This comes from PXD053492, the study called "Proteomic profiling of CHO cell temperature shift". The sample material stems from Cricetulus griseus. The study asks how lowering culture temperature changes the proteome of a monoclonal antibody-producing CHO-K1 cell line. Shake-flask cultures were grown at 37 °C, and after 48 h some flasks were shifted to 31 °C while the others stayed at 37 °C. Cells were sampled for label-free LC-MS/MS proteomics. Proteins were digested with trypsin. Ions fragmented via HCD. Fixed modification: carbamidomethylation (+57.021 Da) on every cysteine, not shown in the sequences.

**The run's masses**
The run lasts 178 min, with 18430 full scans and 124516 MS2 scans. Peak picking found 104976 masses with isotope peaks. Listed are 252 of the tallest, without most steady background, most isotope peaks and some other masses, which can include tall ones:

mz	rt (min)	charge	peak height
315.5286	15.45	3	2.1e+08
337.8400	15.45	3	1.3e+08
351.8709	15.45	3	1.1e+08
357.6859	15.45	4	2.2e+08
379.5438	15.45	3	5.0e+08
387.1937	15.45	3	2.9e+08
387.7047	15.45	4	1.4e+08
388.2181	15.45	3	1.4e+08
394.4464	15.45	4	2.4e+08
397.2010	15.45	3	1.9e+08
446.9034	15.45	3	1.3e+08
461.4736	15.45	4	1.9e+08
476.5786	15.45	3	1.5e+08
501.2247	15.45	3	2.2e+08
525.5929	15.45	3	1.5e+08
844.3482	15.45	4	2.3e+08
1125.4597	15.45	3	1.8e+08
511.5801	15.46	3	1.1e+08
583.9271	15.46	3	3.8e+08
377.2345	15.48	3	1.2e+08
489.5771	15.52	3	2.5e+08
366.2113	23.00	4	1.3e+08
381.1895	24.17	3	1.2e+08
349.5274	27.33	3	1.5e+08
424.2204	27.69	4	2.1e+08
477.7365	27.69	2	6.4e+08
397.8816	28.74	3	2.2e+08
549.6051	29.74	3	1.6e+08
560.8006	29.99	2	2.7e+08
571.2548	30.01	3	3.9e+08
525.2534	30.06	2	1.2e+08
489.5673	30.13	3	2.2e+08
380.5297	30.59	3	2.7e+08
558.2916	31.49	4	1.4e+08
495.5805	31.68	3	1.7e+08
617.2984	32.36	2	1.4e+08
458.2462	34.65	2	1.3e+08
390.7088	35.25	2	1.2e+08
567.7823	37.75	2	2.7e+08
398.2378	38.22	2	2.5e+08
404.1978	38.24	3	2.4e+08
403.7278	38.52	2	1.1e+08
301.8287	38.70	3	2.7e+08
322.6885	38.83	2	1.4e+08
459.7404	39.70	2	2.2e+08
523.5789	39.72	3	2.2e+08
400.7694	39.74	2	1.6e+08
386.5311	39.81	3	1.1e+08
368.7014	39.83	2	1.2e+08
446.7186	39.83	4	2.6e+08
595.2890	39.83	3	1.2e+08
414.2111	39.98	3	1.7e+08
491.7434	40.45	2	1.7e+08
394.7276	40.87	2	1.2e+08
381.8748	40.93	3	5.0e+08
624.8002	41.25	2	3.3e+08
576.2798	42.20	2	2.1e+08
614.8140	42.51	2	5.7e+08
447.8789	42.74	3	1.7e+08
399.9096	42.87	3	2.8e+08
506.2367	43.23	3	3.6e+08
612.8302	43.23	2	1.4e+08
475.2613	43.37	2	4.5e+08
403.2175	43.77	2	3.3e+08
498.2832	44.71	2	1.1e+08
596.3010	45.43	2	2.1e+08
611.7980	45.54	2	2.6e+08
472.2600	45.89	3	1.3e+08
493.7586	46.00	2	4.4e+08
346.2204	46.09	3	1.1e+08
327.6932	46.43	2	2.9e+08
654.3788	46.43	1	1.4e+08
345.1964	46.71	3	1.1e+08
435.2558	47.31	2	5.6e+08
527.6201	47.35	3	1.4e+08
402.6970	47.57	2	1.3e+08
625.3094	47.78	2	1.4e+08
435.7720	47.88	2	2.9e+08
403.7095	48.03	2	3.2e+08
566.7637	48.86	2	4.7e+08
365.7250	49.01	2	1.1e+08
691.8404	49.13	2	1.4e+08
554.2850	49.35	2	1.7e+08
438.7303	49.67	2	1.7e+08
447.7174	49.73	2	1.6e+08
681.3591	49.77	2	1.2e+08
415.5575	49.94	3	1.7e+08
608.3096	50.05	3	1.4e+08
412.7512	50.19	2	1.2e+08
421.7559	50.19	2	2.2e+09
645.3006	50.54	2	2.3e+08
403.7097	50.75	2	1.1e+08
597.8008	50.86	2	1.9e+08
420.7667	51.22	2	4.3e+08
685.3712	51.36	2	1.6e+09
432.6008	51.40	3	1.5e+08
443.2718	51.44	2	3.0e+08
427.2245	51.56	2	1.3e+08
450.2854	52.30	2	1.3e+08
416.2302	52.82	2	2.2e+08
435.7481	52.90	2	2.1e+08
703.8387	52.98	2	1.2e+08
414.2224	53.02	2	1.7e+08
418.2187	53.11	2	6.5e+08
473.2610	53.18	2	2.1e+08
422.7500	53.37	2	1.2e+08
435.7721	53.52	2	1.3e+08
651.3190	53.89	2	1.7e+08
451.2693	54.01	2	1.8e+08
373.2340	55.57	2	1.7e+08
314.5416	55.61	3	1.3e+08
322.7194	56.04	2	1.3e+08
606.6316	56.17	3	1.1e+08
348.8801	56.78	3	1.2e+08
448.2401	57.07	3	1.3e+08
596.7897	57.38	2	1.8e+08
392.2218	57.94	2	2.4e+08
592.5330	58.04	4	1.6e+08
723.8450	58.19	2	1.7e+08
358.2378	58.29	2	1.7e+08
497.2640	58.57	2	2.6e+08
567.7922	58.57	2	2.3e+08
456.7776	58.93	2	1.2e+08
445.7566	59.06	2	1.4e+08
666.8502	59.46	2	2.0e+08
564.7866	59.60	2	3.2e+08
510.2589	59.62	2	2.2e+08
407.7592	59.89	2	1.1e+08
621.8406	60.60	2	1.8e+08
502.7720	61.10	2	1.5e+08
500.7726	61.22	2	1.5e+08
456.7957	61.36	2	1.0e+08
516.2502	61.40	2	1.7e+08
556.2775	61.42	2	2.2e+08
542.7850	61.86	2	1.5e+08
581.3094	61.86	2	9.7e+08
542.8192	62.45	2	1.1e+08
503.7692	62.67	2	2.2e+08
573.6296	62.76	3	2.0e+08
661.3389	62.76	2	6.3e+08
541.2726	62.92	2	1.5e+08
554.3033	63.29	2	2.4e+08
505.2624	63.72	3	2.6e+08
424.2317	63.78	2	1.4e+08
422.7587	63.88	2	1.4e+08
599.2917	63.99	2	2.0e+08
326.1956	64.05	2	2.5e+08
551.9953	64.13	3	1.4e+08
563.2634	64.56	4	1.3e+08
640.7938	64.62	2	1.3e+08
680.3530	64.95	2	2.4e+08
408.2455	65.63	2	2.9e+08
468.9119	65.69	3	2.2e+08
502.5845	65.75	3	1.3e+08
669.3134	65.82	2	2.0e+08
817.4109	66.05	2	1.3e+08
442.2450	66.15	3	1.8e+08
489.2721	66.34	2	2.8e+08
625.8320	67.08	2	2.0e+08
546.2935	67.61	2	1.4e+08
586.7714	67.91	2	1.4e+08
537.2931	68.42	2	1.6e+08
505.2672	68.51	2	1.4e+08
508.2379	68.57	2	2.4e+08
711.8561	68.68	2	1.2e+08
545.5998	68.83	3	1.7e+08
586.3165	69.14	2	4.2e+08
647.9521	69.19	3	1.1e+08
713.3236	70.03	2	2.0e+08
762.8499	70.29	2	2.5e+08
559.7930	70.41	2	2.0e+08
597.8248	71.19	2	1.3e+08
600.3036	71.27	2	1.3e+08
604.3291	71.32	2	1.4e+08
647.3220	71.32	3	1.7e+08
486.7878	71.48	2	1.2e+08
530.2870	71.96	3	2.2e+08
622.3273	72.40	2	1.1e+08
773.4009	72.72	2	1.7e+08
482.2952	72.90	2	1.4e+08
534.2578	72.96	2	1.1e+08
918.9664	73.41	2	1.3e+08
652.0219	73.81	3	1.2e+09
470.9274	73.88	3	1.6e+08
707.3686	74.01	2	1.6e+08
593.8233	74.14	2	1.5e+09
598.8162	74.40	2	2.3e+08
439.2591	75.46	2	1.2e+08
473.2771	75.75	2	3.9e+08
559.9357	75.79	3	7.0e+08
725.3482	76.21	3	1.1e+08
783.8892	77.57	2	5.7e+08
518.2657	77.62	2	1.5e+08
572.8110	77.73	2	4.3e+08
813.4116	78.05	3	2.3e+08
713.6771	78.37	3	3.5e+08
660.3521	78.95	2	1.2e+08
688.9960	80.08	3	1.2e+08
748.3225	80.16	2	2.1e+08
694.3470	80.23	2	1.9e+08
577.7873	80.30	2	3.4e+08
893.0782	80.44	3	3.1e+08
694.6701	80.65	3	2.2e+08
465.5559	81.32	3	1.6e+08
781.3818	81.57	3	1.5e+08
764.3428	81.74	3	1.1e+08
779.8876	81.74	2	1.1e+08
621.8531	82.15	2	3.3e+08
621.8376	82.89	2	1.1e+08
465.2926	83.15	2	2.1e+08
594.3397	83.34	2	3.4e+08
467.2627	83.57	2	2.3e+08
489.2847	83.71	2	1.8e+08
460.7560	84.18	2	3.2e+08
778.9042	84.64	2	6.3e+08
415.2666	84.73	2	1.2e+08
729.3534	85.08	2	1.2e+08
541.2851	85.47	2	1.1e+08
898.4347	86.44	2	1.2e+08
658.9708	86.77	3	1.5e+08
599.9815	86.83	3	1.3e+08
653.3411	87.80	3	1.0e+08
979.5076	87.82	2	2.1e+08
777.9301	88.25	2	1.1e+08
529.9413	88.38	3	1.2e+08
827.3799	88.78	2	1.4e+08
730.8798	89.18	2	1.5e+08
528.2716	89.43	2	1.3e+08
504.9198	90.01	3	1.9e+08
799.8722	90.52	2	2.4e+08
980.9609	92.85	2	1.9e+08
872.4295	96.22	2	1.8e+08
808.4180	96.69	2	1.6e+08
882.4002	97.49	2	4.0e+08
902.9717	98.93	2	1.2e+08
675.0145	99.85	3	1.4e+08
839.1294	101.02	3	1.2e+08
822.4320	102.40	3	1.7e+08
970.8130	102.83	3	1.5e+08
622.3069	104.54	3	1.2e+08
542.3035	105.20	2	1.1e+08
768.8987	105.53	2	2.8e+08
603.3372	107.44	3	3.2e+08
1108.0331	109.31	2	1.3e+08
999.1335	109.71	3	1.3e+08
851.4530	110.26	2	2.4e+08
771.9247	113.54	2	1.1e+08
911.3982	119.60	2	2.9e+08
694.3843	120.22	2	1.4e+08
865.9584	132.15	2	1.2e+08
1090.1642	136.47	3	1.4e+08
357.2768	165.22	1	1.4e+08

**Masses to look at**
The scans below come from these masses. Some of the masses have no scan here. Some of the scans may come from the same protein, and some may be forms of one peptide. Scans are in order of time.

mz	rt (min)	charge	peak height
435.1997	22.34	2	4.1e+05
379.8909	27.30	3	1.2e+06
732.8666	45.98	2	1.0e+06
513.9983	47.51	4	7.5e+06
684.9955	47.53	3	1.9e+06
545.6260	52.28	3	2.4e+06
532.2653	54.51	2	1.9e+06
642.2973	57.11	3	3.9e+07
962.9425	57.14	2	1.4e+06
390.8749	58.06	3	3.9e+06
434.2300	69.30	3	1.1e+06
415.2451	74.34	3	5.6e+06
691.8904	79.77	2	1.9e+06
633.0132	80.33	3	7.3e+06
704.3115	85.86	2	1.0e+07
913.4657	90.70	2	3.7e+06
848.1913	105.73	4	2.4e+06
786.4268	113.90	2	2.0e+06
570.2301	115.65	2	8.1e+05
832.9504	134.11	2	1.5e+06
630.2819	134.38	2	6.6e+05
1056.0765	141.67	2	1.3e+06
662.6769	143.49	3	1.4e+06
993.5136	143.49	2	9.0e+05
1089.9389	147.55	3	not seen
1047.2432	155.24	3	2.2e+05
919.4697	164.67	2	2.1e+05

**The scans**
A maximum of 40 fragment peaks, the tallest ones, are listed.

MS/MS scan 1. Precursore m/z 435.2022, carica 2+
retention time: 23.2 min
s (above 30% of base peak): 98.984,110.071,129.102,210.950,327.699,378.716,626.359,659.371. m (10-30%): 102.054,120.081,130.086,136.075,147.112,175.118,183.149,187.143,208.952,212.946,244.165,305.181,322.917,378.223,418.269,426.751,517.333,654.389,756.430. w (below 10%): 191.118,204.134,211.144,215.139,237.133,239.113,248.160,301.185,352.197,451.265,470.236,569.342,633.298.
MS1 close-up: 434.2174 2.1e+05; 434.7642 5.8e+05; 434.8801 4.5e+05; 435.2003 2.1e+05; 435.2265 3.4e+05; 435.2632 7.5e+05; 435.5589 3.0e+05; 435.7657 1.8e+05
Proposed sequence: no reliable match

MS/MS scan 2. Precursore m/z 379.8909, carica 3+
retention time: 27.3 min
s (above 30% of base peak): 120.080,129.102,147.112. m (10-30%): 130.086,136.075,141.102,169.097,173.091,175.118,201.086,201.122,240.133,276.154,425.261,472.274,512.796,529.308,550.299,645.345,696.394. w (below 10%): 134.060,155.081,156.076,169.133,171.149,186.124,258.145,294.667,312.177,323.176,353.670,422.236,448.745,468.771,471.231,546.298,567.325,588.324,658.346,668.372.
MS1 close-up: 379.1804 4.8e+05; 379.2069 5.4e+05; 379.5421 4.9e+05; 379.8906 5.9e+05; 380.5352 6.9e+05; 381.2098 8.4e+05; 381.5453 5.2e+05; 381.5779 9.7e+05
Proposed sequence: LKDIGHEVVK
Reliability: highly likely
Fragment matches: y1 147.112, y6 668.372, y8^2 448.745, y9^2 512.796, y1-H2O 129.102, y1-NH3 130.086

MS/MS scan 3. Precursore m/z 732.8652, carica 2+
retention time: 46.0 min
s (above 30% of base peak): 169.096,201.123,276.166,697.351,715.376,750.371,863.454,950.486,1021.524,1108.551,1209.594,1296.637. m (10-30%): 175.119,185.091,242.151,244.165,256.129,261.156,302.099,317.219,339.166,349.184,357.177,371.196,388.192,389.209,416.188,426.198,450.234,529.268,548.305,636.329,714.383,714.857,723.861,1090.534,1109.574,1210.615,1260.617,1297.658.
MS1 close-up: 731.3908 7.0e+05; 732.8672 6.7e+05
Proposed sequence: APSTSASLNSVTSSR
Reliability: almost certain
Fragment matches: y1 175.119, y3 349.184, y4 450.234, y6 636.329, y7 750.371, y8 863.454, y9 950.486, y10 1021.524, y11 1108.551, y12 1209.594, y13 1296.637, y14^2 697.351, b2 169.096, b3 256.129, b4 357.177, y11-H2O 1090.534, b4-H2O 339.166, b5-H2O 426.198, precursor-H2O^2 723.861, internal PS 185.091, internal SL 201.123

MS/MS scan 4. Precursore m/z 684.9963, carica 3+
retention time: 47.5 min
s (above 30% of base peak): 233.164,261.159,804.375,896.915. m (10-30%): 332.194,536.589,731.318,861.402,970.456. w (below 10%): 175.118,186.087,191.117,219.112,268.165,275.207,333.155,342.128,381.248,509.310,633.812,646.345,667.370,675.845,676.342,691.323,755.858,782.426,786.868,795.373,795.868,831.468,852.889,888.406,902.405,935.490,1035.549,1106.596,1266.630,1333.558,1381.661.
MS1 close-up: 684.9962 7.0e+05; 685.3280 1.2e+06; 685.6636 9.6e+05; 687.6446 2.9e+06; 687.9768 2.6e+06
Proposed sequence: IFANPEDCAGFGKGENAKK
Reliability: almost certain
Fragment matches: y2 275.207, y6 646.345, y8 831.468, y10 1035.549, y11 1106.596, y12 1266.630, y12^2 633.812, y13 1381.661, y13^2 691.323, y14^2 755.858, y15^2 804.375, y16^2 861.402, y17^2 896.915, y18^2 970.456, b2 261.159, b3 332.194, y15-H2O^2 795.373, y15-NH3^2 795.868, y16-NH3^2 852.889, y17-NH3^2 888.406, a2 233.164, internal AN 186.087, internal FA-CO 191.117, internal FA 219.112, internal FAN 333.155, internal PED 342.128

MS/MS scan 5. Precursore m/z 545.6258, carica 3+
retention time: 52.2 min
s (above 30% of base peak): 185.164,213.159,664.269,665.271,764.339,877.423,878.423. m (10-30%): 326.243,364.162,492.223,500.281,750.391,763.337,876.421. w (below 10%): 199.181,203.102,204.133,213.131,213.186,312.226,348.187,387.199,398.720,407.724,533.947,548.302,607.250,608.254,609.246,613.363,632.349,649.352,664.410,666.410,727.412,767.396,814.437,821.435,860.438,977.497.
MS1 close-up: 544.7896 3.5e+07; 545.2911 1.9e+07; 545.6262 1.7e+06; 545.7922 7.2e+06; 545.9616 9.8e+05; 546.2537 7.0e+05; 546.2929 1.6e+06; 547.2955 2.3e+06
Proposed sequence: RETLLNSATTSLNSK
Reliability: highly likely
Fragment matches: y3 348.187, y5 548.302, y6 649.352, y7 750.391, y8 821.435, b3 387.199, b4 500.281, b5 613.363, b6 727.412, b7 814.437, b7^2 407.724, b7-H2O^2 398.720

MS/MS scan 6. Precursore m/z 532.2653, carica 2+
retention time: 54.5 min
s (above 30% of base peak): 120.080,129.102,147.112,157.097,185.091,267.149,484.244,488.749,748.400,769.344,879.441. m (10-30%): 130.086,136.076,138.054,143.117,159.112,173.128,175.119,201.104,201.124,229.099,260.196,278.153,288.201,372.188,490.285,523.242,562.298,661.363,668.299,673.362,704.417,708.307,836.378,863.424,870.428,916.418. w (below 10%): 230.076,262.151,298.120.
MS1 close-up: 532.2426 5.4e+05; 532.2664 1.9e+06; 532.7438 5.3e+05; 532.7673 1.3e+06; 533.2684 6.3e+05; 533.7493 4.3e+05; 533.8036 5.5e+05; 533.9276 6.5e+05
Proposed sequence: SPMSVNAVMK
Reliability: almost certain
Fragment matches: y1 147.112, y2 278.153, y5 562.298, y6 661.363, y7 748.400, y8 879.441, y9^2 488.749, b2 185.091, y1-H2O 129.102, y1-NH3 130.086, b3-H2O 298.120, b8-NH3 769.344, a2 157.097, internal PM-CO 201.104, internal PM 229.099, internal SVNA 372.188

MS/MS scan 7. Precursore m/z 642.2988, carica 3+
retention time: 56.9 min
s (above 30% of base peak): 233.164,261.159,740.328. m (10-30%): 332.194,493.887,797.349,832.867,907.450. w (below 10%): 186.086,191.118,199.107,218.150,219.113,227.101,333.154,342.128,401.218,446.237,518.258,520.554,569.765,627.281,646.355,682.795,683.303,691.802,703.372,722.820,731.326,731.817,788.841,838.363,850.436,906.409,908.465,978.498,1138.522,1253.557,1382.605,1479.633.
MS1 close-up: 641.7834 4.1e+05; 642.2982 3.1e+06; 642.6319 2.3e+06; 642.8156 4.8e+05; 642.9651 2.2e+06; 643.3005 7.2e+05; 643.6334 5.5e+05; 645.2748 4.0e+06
Compared with scan 4, this peptide measures about 128.09 Da lighter. Shared peaks include scan 4's b2 and b3. Shifted by that mass: that scan's y6 to 518.258 (y5 here), y8 to 703.372 (y7 here), y10 to 907.450 (y9 here), y11 to 978.498 (y10 here), y12 to 1138.522 (y11 here).
Proposed sequence: IFANPEDCAGFGKGENAK
Reliability: almost certain
Fragment matches: y2 218.150, y5 518.258, y6 646.355, y7 703.372, y8 850.436, y9 907.450, y10 978.498, y11 1138.522, y11^2 569.765, y12 1253.557, y12^2 627.281, y13 1382.605, y13^2 691.802, y14 1479.633, y14^2 740.328, y16^2 832.867, y17^2 906.409, b2 261.159, b3 332.194, b4 446.237, b15^2 797.349, y13-H2O^2 682.795, y14-H2O^2 731.326, y14-NH3^2 731.817, b15-NH3^2 788.841, a2 233.164, internal AN 186.086, internal FA-CO 191.118, internal PE-CO 199.107, internal FA 219.113, internal PE 227.101, internal FAN 333.154, internal PED 342.128

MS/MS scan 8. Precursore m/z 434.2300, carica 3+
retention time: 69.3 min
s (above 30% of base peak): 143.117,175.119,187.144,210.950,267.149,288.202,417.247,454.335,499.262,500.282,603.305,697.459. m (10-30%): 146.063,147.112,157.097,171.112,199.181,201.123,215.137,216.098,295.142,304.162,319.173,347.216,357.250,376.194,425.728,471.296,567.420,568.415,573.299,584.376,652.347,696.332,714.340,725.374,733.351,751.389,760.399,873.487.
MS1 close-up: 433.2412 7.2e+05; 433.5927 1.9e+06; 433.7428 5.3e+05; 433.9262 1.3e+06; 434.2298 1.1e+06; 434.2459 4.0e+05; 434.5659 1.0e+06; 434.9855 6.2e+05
Proposed sequence: GVFFVNHPDLR
Reliability: almost certain
Fragment matches: y1 175.119, y2 288.202, y4 500.282, y5^2 319.173, y6 751.389, y6^2 376.194, y7^2 425.728, y8^2 499.262, b2 157.097, b3 304.162

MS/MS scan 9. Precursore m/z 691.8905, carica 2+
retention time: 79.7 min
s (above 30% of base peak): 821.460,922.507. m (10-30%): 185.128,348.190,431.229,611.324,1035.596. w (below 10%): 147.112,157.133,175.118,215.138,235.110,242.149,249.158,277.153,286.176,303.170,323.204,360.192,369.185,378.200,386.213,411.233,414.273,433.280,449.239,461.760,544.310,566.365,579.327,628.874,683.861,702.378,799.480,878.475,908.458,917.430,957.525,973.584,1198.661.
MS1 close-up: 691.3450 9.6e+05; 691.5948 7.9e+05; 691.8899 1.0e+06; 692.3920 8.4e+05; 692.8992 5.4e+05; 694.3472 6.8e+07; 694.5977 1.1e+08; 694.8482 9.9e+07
Proposed sequence: IAYLTPLPQPNR
Reliability: almost certain
Fragment matches: y1 175.118, y3 386.213, y5 611.324, y7 821.460, y7^2 411.233, y8 922.507, y8^2 461.760, y9 1035.596, y10 1198.661, b2 185.128, b3 348.190, y3-NH3 369.185, b5-H2O 544.310, a2 157.133, internal LT 215.138, internal YL-CO 249.158, internal YL 277.153, internal YLT-H2O 360.192, internal YLT 378.200, internal AYLT 449.239

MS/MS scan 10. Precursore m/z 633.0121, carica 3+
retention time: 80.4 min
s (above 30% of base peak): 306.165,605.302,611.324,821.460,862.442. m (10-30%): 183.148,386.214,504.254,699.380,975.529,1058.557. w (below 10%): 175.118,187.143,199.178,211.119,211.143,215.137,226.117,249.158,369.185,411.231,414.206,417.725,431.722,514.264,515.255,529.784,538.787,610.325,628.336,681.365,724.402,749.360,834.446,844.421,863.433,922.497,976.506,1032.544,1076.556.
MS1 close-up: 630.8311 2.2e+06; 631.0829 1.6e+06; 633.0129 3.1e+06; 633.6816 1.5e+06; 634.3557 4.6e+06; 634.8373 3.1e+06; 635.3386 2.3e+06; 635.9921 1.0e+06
Relative to scan 9, the neutral mass is about 514.25 Da heavier. Recurring here: scan 9's y1, y3, y5, y7, y7^2 and y8. Moved by the same mass: scan 9's b2 to 699.380 (b6 here), b3 to 862.442 (b7 here).
Proposed sequence: IYHTIAYLTPLPQPNR
Reliability: almost certain
Fragment matches: y1 175.118, y3 386.214, y4 514.264, y5 611.324, y5^2 306.165, y6 724.402, y7 821.460, y7^2 411.231, y8 922.497, b3 414.206, b4 515.255, b5 628.336, b6 699.380, b7 862.442, b7^2 431.722, b8 975.529, b9 1076.556, b9^2 538.787, y3-NH3 369.185, b5-H2O 610.325, b6-H2O 681.365, b7-H2O 844.421, b9-H2O 1058.557, b9-H2O^2 529.784, a2 249.158, a7 834.446, internal PL-CO 183.148, internal TI-CO 187.143, internal PL 211.143, internal TI 215.137, internal PQ 226.117

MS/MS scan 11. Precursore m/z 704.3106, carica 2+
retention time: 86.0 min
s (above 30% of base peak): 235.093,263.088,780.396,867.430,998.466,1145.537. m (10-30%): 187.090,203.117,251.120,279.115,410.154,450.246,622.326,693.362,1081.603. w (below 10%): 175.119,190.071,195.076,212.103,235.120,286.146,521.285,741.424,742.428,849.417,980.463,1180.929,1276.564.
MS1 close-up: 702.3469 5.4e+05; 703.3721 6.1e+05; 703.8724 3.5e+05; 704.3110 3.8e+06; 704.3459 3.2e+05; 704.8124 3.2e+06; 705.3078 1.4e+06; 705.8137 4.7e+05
Proposed sequence: MMFMSSATAFQR
Reliability: almost certain
Fragment matches: y1 175.119, y3 450.246, y4 521.285, y5 622.326, y6 693.362, y7 780.396, y8 867.430, y9 998.466, y10 1145.537, y11 1276.564, b2 263.088, b3 410.154, y2-NH3 286.146, y8-H2O 849.417, y9-H2O 980.463, a2 235.093, internal MF-CO 251.120, internal MF 279.115

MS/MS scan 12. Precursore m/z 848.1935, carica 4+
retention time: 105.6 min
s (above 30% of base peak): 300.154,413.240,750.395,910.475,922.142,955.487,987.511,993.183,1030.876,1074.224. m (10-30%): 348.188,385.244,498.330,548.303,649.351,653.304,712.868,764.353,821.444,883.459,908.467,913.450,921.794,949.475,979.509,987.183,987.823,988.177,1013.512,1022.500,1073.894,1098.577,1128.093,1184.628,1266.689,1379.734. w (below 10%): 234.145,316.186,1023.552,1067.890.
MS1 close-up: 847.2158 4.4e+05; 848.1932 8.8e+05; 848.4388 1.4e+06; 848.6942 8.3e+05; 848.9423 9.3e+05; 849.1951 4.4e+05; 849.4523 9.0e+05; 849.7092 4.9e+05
Against scan 5, this peptide measures about 1754.89 Da heavier. The peaks in common include scan 5's y3, y5, y6, y7 and y8.
Proposed sequence: GLEILTDMSRPVQLSDRETLLNSATTSLNSK
Reliability: almost certain
Fragment matches: y2 234.145, y3 348.188, y5 548.303, y6 649.351, y7 750.395, y8 821.444, y9 908.467, y10 1022.500, y24^3 883.459, y25^3 921.794, y26^3 955.487, y27^3 993.183, y28^3 1030.876, y29^3 1073.894, b3 300.154, b4 413.240, b20^2 1128.093, b21^2 1184.628, a4 385.244, y29^3 iso1 1074.224

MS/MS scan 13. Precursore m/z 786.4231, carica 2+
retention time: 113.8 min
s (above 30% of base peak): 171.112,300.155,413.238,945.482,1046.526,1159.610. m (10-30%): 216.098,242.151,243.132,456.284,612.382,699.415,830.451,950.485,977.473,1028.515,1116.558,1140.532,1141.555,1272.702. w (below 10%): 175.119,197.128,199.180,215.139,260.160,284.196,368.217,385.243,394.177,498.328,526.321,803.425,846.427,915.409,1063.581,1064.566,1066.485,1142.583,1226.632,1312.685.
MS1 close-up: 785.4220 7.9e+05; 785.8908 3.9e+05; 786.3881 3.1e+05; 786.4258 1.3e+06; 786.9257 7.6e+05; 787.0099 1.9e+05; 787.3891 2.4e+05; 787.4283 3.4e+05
Proposed sequence: GLEILTDMSRPVQL
Reliability: almost certain
Fragment matches: y2 260.160, y4 456.284, y5 612.382, y6 699.415, y7 830.451, y8 945.482, y9 1046.526, y10 1159.610, y11 1272.702, b2 171.112, b3 300.155, b4 413.238, b5 526.321, b10 1116.558, b12 1312.685, y2-H2O 242.151, y2-NH3 243.132, y9-H2O 1028.515, y10-NH3 1142.583, a4 385.243, a5 498.328, internal PV 197.128, internal LT 215.139

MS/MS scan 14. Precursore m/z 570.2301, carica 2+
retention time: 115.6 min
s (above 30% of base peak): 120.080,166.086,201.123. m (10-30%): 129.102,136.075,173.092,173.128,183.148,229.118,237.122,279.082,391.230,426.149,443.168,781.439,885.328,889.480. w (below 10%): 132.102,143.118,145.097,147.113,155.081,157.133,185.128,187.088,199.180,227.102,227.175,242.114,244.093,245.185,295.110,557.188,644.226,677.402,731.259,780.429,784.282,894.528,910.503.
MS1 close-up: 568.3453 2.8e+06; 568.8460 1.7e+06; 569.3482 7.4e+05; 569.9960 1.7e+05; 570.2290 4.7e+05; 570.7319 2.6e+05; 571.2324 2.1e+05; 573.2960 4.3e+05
Proposed sequence: M[Oxidation]MFMSSATAF
Reliability: about even
Could also be: MM[Oxidation]FMSSATAF (less likely)
The fragments leave the site open.
Fragment matches under the best match: y1 166.086, y2 237.122, b2 279.082, b3 426.149, b4 557.188, b5 644.226, b6 731.259, b7-H2O 784.282, b8-H2O 885.328, internal AT-CO 145.097, internal AT-H2O 155.081, internal AT 173.092, F immonium 120.080

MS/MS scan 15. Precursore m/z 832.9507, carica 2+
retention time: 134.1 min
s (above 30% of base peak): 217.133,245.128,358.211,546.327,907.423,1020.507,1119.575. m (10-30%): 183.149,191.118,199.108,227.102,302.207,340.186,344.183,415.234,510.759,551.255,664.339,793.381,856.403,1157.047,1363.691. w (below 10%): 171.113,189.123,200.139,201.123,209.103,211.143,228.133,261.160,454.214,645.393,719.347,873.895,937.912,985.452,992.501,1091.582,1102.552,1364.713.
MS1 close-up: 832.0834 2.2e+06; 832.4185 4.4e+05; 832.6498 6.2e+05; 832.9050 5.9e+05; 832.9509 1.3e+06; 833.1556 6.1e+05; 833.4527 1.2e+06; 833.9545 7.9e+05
Proposed sequence: AHLNDIENIVPFLGI
Reliability: almost certain
Fragment matches: y2 189.123, y3 302.207, y5 546.327, y6 645.393, b2 209.103, b5 551.255, b6 664.339, b7 793.381, b8 907.423, b8^2 454.214, b9 1020.507, b9^2 510.759, b10 1119.575, b12 1363.691, y2-H2O 171.113, b10-NH3 1102.552, a10 1091.582, internal LN-CO 200.139, internal PF-CO 217.133, internal LN 228.133, internal PF 245.128, internal FL 261.160, internal PFL 358.211, internal PFLG 415.234

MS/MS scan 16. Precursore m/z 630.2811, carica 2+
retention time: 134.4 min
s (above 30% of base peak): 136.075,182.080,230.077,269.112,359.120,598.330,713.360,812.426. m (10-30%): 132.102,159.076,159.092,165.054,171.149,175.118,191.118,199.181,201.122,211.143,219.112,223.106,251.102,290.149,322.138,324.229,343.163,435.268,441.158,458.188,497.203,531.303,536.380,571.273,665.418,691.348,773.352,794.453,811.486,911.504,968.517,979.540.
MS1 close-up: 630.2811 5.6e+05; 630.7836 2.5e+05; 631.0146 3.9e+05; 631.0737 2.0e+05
Proposed sequence: DNEVLMAFASY
Reliability: almost certain
Fragment matches: y1 182.080, y2 269.112, b2 230.077, b3 359.120, b4 458.188, b5 571.273, b7 773.352, y2-H2O 251.102, y3-H2O 322.138, b4-NH3 441.158, internal AFA 290.149, internal NEV 343.163, Y immonium 136.075

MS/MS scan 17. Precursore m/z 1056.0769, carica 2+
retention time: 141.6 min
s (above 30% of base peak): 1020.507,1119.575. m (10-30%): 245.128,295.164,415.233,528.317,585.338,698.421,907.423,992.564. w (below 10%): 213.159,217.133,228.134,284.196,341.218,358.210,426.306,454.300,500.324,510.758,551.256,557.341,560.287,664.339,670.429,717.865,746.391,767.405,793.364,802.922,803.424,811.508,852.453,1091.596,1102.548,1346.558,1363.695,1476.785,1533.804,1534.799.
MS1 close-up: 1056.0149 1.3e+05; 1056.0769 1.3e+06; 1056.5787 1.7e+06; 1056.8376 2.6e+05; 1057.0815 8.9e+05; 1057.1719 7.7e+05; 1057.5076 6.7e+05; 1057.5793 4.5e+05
Relative to scan 15, the neutral mass is about 446.25 Da heavier. Recurring here: scan 15's b5, b6, b8, b9, b9^2, b10 and b12.
Proposed sequence: AHLNDIENIVPFLGIGLLY
Reliability: almost certain
Fragment matches: y2 295.164, b5 551.256, b6 664.339, b8 907.423, b9 1020.507, b9^2 510.758, b10 1119.575, b10^2 560.287, b12 1363.695, b13 1476.785, b14 1533.804, b14^2 767.405, b16^2 852.453, b10-NH3 1102.548, internal IV 213.159, internal PF-CO 217.133, internal LN 228.134, internal PF 245.128, internal LGI 284.196, internal LGIG 341.218, internal PFL 358.210, internal PFLG 415.233, internal PFLGI 528.317, internal PFLGIG 585.338, b14 iso1 1534.799

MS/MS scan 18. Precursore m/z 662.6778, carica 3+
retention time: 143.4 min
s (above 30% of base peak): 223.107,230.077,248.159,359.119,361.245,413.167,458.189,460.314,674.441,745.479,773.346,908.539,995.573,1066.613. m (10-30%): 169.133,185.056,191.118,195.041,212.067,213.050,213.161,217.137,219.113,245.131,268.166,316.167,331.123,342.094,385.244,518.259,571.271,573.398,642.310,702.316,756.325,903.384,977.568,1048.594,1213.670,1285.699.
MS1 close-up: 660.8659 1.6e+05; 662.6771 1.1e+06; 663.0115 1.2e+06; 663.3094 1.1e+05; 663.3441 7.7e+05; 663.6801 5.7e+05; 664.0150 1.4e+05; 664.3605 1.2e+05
Against scan 16, this peptide measures about 726.46 Da heavier. The peaks in common include that scan's b2, b3, b4, b5 and b7. Moved by the same mass: that scan's y1 to 908.539 (y8 here), y2 to 995.573 (y9 here).
Proposed sequence: DNEVLMAFASYATIVLTK
Reliability: almost certain
Fragment matches: y2 248.159, y3 361.245, y4 460.314, y5 573.398, y6 674.441, y7 745.479, y8 908.539, y9 995.573, y10 1066.613, y11 1213.670, b2 230.077, b3 359.119, b4 458.189, b5 571.271, b6 702.316, b7 773.346, y9-H2O 977.568, y10-H2O 1048.594, b2-H2O 212.067, b2-NH3 213.050, b3-NH3 342.094, b7-NH3 756.325, b8-NH3 903.384, a3 331.123, internal AF-CO 191.118, internal VL 213.161, internal LM-CO 217.137, internal AF 219.113, internal LM 245.131, internal LMA 316.167, internal ATIV 385.244

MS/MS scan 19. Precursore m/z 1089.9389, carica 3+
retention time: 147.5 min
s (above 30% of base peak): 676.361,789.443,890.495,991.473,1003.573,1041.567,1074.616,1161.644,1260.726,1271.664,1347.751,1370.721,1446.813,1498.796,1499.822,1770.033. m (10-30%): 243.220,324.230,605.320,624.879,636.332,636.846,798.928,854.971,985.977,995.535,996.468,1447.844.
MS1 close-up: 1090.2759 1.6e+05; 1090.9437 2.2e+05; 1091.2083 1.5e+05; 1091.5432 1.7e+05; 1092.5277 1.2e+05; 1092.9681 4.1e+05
Proposed sequence: KGGISNILEEMVVQPLLVSVSALTLATETVR
Reliability: almost certain
Fragment matches: y5 605.320, y6 676.361, y7 789.443, y8 890.495, y9 1003.573, y10 1074.616, y11 1161.644, y12 1260.726, y13 1347.751, y14 1446.813, y17 1770.033, b10 1041.567, b12 1271.664, b12^2 636.332, b13 1370.721, b14 1498.796, b16^2 854.971, internal PLL 324.230

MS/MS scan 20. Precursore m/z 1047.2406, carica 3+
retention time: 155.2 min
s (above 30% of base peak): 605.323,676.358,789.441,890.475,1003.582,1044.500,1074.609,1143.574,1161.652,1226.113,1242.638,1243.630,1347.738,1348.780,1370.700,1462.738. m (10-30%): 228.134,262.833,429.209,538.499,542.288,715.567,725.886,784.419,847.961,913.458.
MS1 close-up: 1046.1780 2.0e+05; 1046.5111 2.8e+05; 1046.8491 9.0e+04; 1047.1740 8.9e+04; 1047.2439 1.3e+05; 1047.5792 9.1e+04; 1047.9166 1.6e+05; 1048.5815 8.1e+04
Relative to scan 19, this peptide measures about 128.09 Da lighter. Recurring here: scan 19's y5, y6, y7, y9, y10, y11 and y13. Moved by the same mass: scan 19's b10 to 913.458 (b9 here), b12 to 1143.574 (b11 here), b13 to 1242.638 (b12 here), b14 to 1370.700 (b13 here).
Proposed sequence: GGISNILEEMVVQPLLVSVSALTLATETVR
Reliability: almost certain
Fragment matches: y5 605.323, y6 676.358, y7 789.441, y9 1003.582, y10 1074.609, y11 1161.652, y13 1347.738, b3 228.134, b5 429.209, b6 542.288, b8 784.419, b9 913.458, b10 1044.500, b11 1143.574, b12 1242.638, b13 1370.700

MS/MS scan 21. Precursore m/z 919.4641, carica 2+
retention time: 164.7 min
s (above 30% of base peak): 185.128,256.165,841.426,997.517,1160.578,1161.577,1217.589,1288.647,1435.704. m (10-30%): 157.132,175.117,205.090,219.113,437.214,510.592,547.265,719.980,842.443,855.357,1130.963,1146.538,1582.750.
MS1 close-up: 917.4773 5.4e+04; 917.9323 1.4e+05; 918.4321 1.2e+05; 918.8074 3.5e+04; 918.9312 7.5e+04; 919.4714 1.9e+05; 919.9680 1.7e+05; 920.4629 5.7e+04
Proposed sequence: ALAFFAGYGVTLSMAYR
Reliability: almost certain
Fragment matches: y1 175.117, y10 1160.578, y11 1217.589, y12 1288.647, y13 1435.704, y14 1582.750, b2 185.128, b3 256.165, b8 841.426, b10 997.517, a2 157.132, internal AF 219.113, y10 iso1 1161.577

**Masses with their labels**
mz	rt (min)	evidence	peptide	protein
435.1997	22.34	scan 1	unlabelled	-
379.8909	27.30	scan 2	LKDIGHEVVK	Peroxisomal multifunctional enzyme type 2 (A0A061IM51)
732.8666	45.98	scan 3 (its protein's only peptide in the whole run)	APSTSASLNSVTSSR	DnaJ homolog subfamily C member 21 (A0A8C2MX05) (rests on one peptide)
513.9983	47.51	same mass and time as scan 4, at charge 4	IFANPEDCAGFGKGENAKK	Microsomal glutathione S-transferase 1 (A0A061HWY0)
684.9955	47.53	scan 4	IFANPEDCAGFGKGENAKK	Microsomal glutathione S-transferase 1 (A0A061HWY0)
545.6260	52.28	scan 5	RETLLNSATTSLNSK	Cct4
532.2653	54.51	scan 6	SPMSVNAVMK	Cct4
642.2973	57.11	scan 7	IFANPEDCAGFGKGENAK	Microsomal glutathione S-transferase 1 (A0A061HWY0)
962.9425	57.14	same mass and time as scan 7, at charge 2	IFANPEDCAGFGKGENAK	Microsomal glutathione S-transferase 1 (A0A061HWY0)
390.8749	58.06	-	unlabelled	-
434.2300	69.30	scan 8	GVFFVNHPDLR	Ndufs3
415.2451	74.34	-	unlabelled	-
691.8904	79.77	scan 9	IAYLTPLPQPNR	Microsomal glutathione S-transferase 1 (A0A061HWY0)
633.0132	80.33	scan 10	IYHTIAYLTPLPQPNR	Microsomal glutathione S-transferase 1 (A0A061HWY0)
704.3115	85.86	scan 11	MMFMSSATAFQR	Microsomal glutathione S-transferase 1 (A0A061HWY0)
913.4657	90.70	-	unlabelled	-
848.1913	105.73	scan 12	GLEILTDMSRPVQLSDRETLLNSATTSLNSK	Cct4
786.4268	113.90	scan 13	GLEILTDMSRPVQL	Cct4
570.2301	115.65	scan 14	M[Oxidation]MFMSSATAF (site uncertain)	Microsomal glutathione S-transferase 1 (A0A061HWY0)
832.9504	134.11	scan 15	AHLNDIENIVPFLGI	Microsomal glutathione S-transferase 1 (A0A061HWY0)
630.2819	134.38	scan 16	DNEVLMAFASY	Microsomal glutathione S-transferase 1 (A0A061HWY0)
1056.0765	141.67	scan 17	AHLNDIENIVPFLGIGLLY	Microsomal glutathione S-transferase 1 (A0A061HWY0)
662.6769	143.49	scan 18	DNEVLMAFASYATIVLTK	Microsomal glutathione S-transferase 1 (A0A061HWY0)
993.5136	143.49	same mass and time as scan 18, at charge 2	DNEVLMAFASYATIVLTK	Microsomal glutathione S-transferase 1 (A0A061HWY0)
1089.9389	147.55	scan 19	KGGISNILEEMVVQPLLVSVSALTLATETVR	Cct4
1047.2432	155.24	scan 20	GGISNILEEMVVQPLLVSVSALTLATETVR	Cct4
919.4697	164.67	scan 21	ALAFFAGYGVTLSMAYR	Microsomal glutathione S-transferase 1 (A0A061HWY0)

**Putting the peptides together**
- Scans 4, 7, 9, 10, 11, 14, 15, 16, 17, 18 and 21: 11 peptides of Microsomal glutathione S-transferase 1 (H671_8g19410, A0A061HWY0). These scans cover residues 100-129, 134-152, 166-184 and 206-238 of its 246 residues.
- Scans 5, 6, 12, 13, 19 and 20: 6 peptides of T-complex protein 1 subunit delta (Cct4, A0A8C2MDL6). These scans cover residues 144-174, 184-193 and 497-527 of its 539 residues.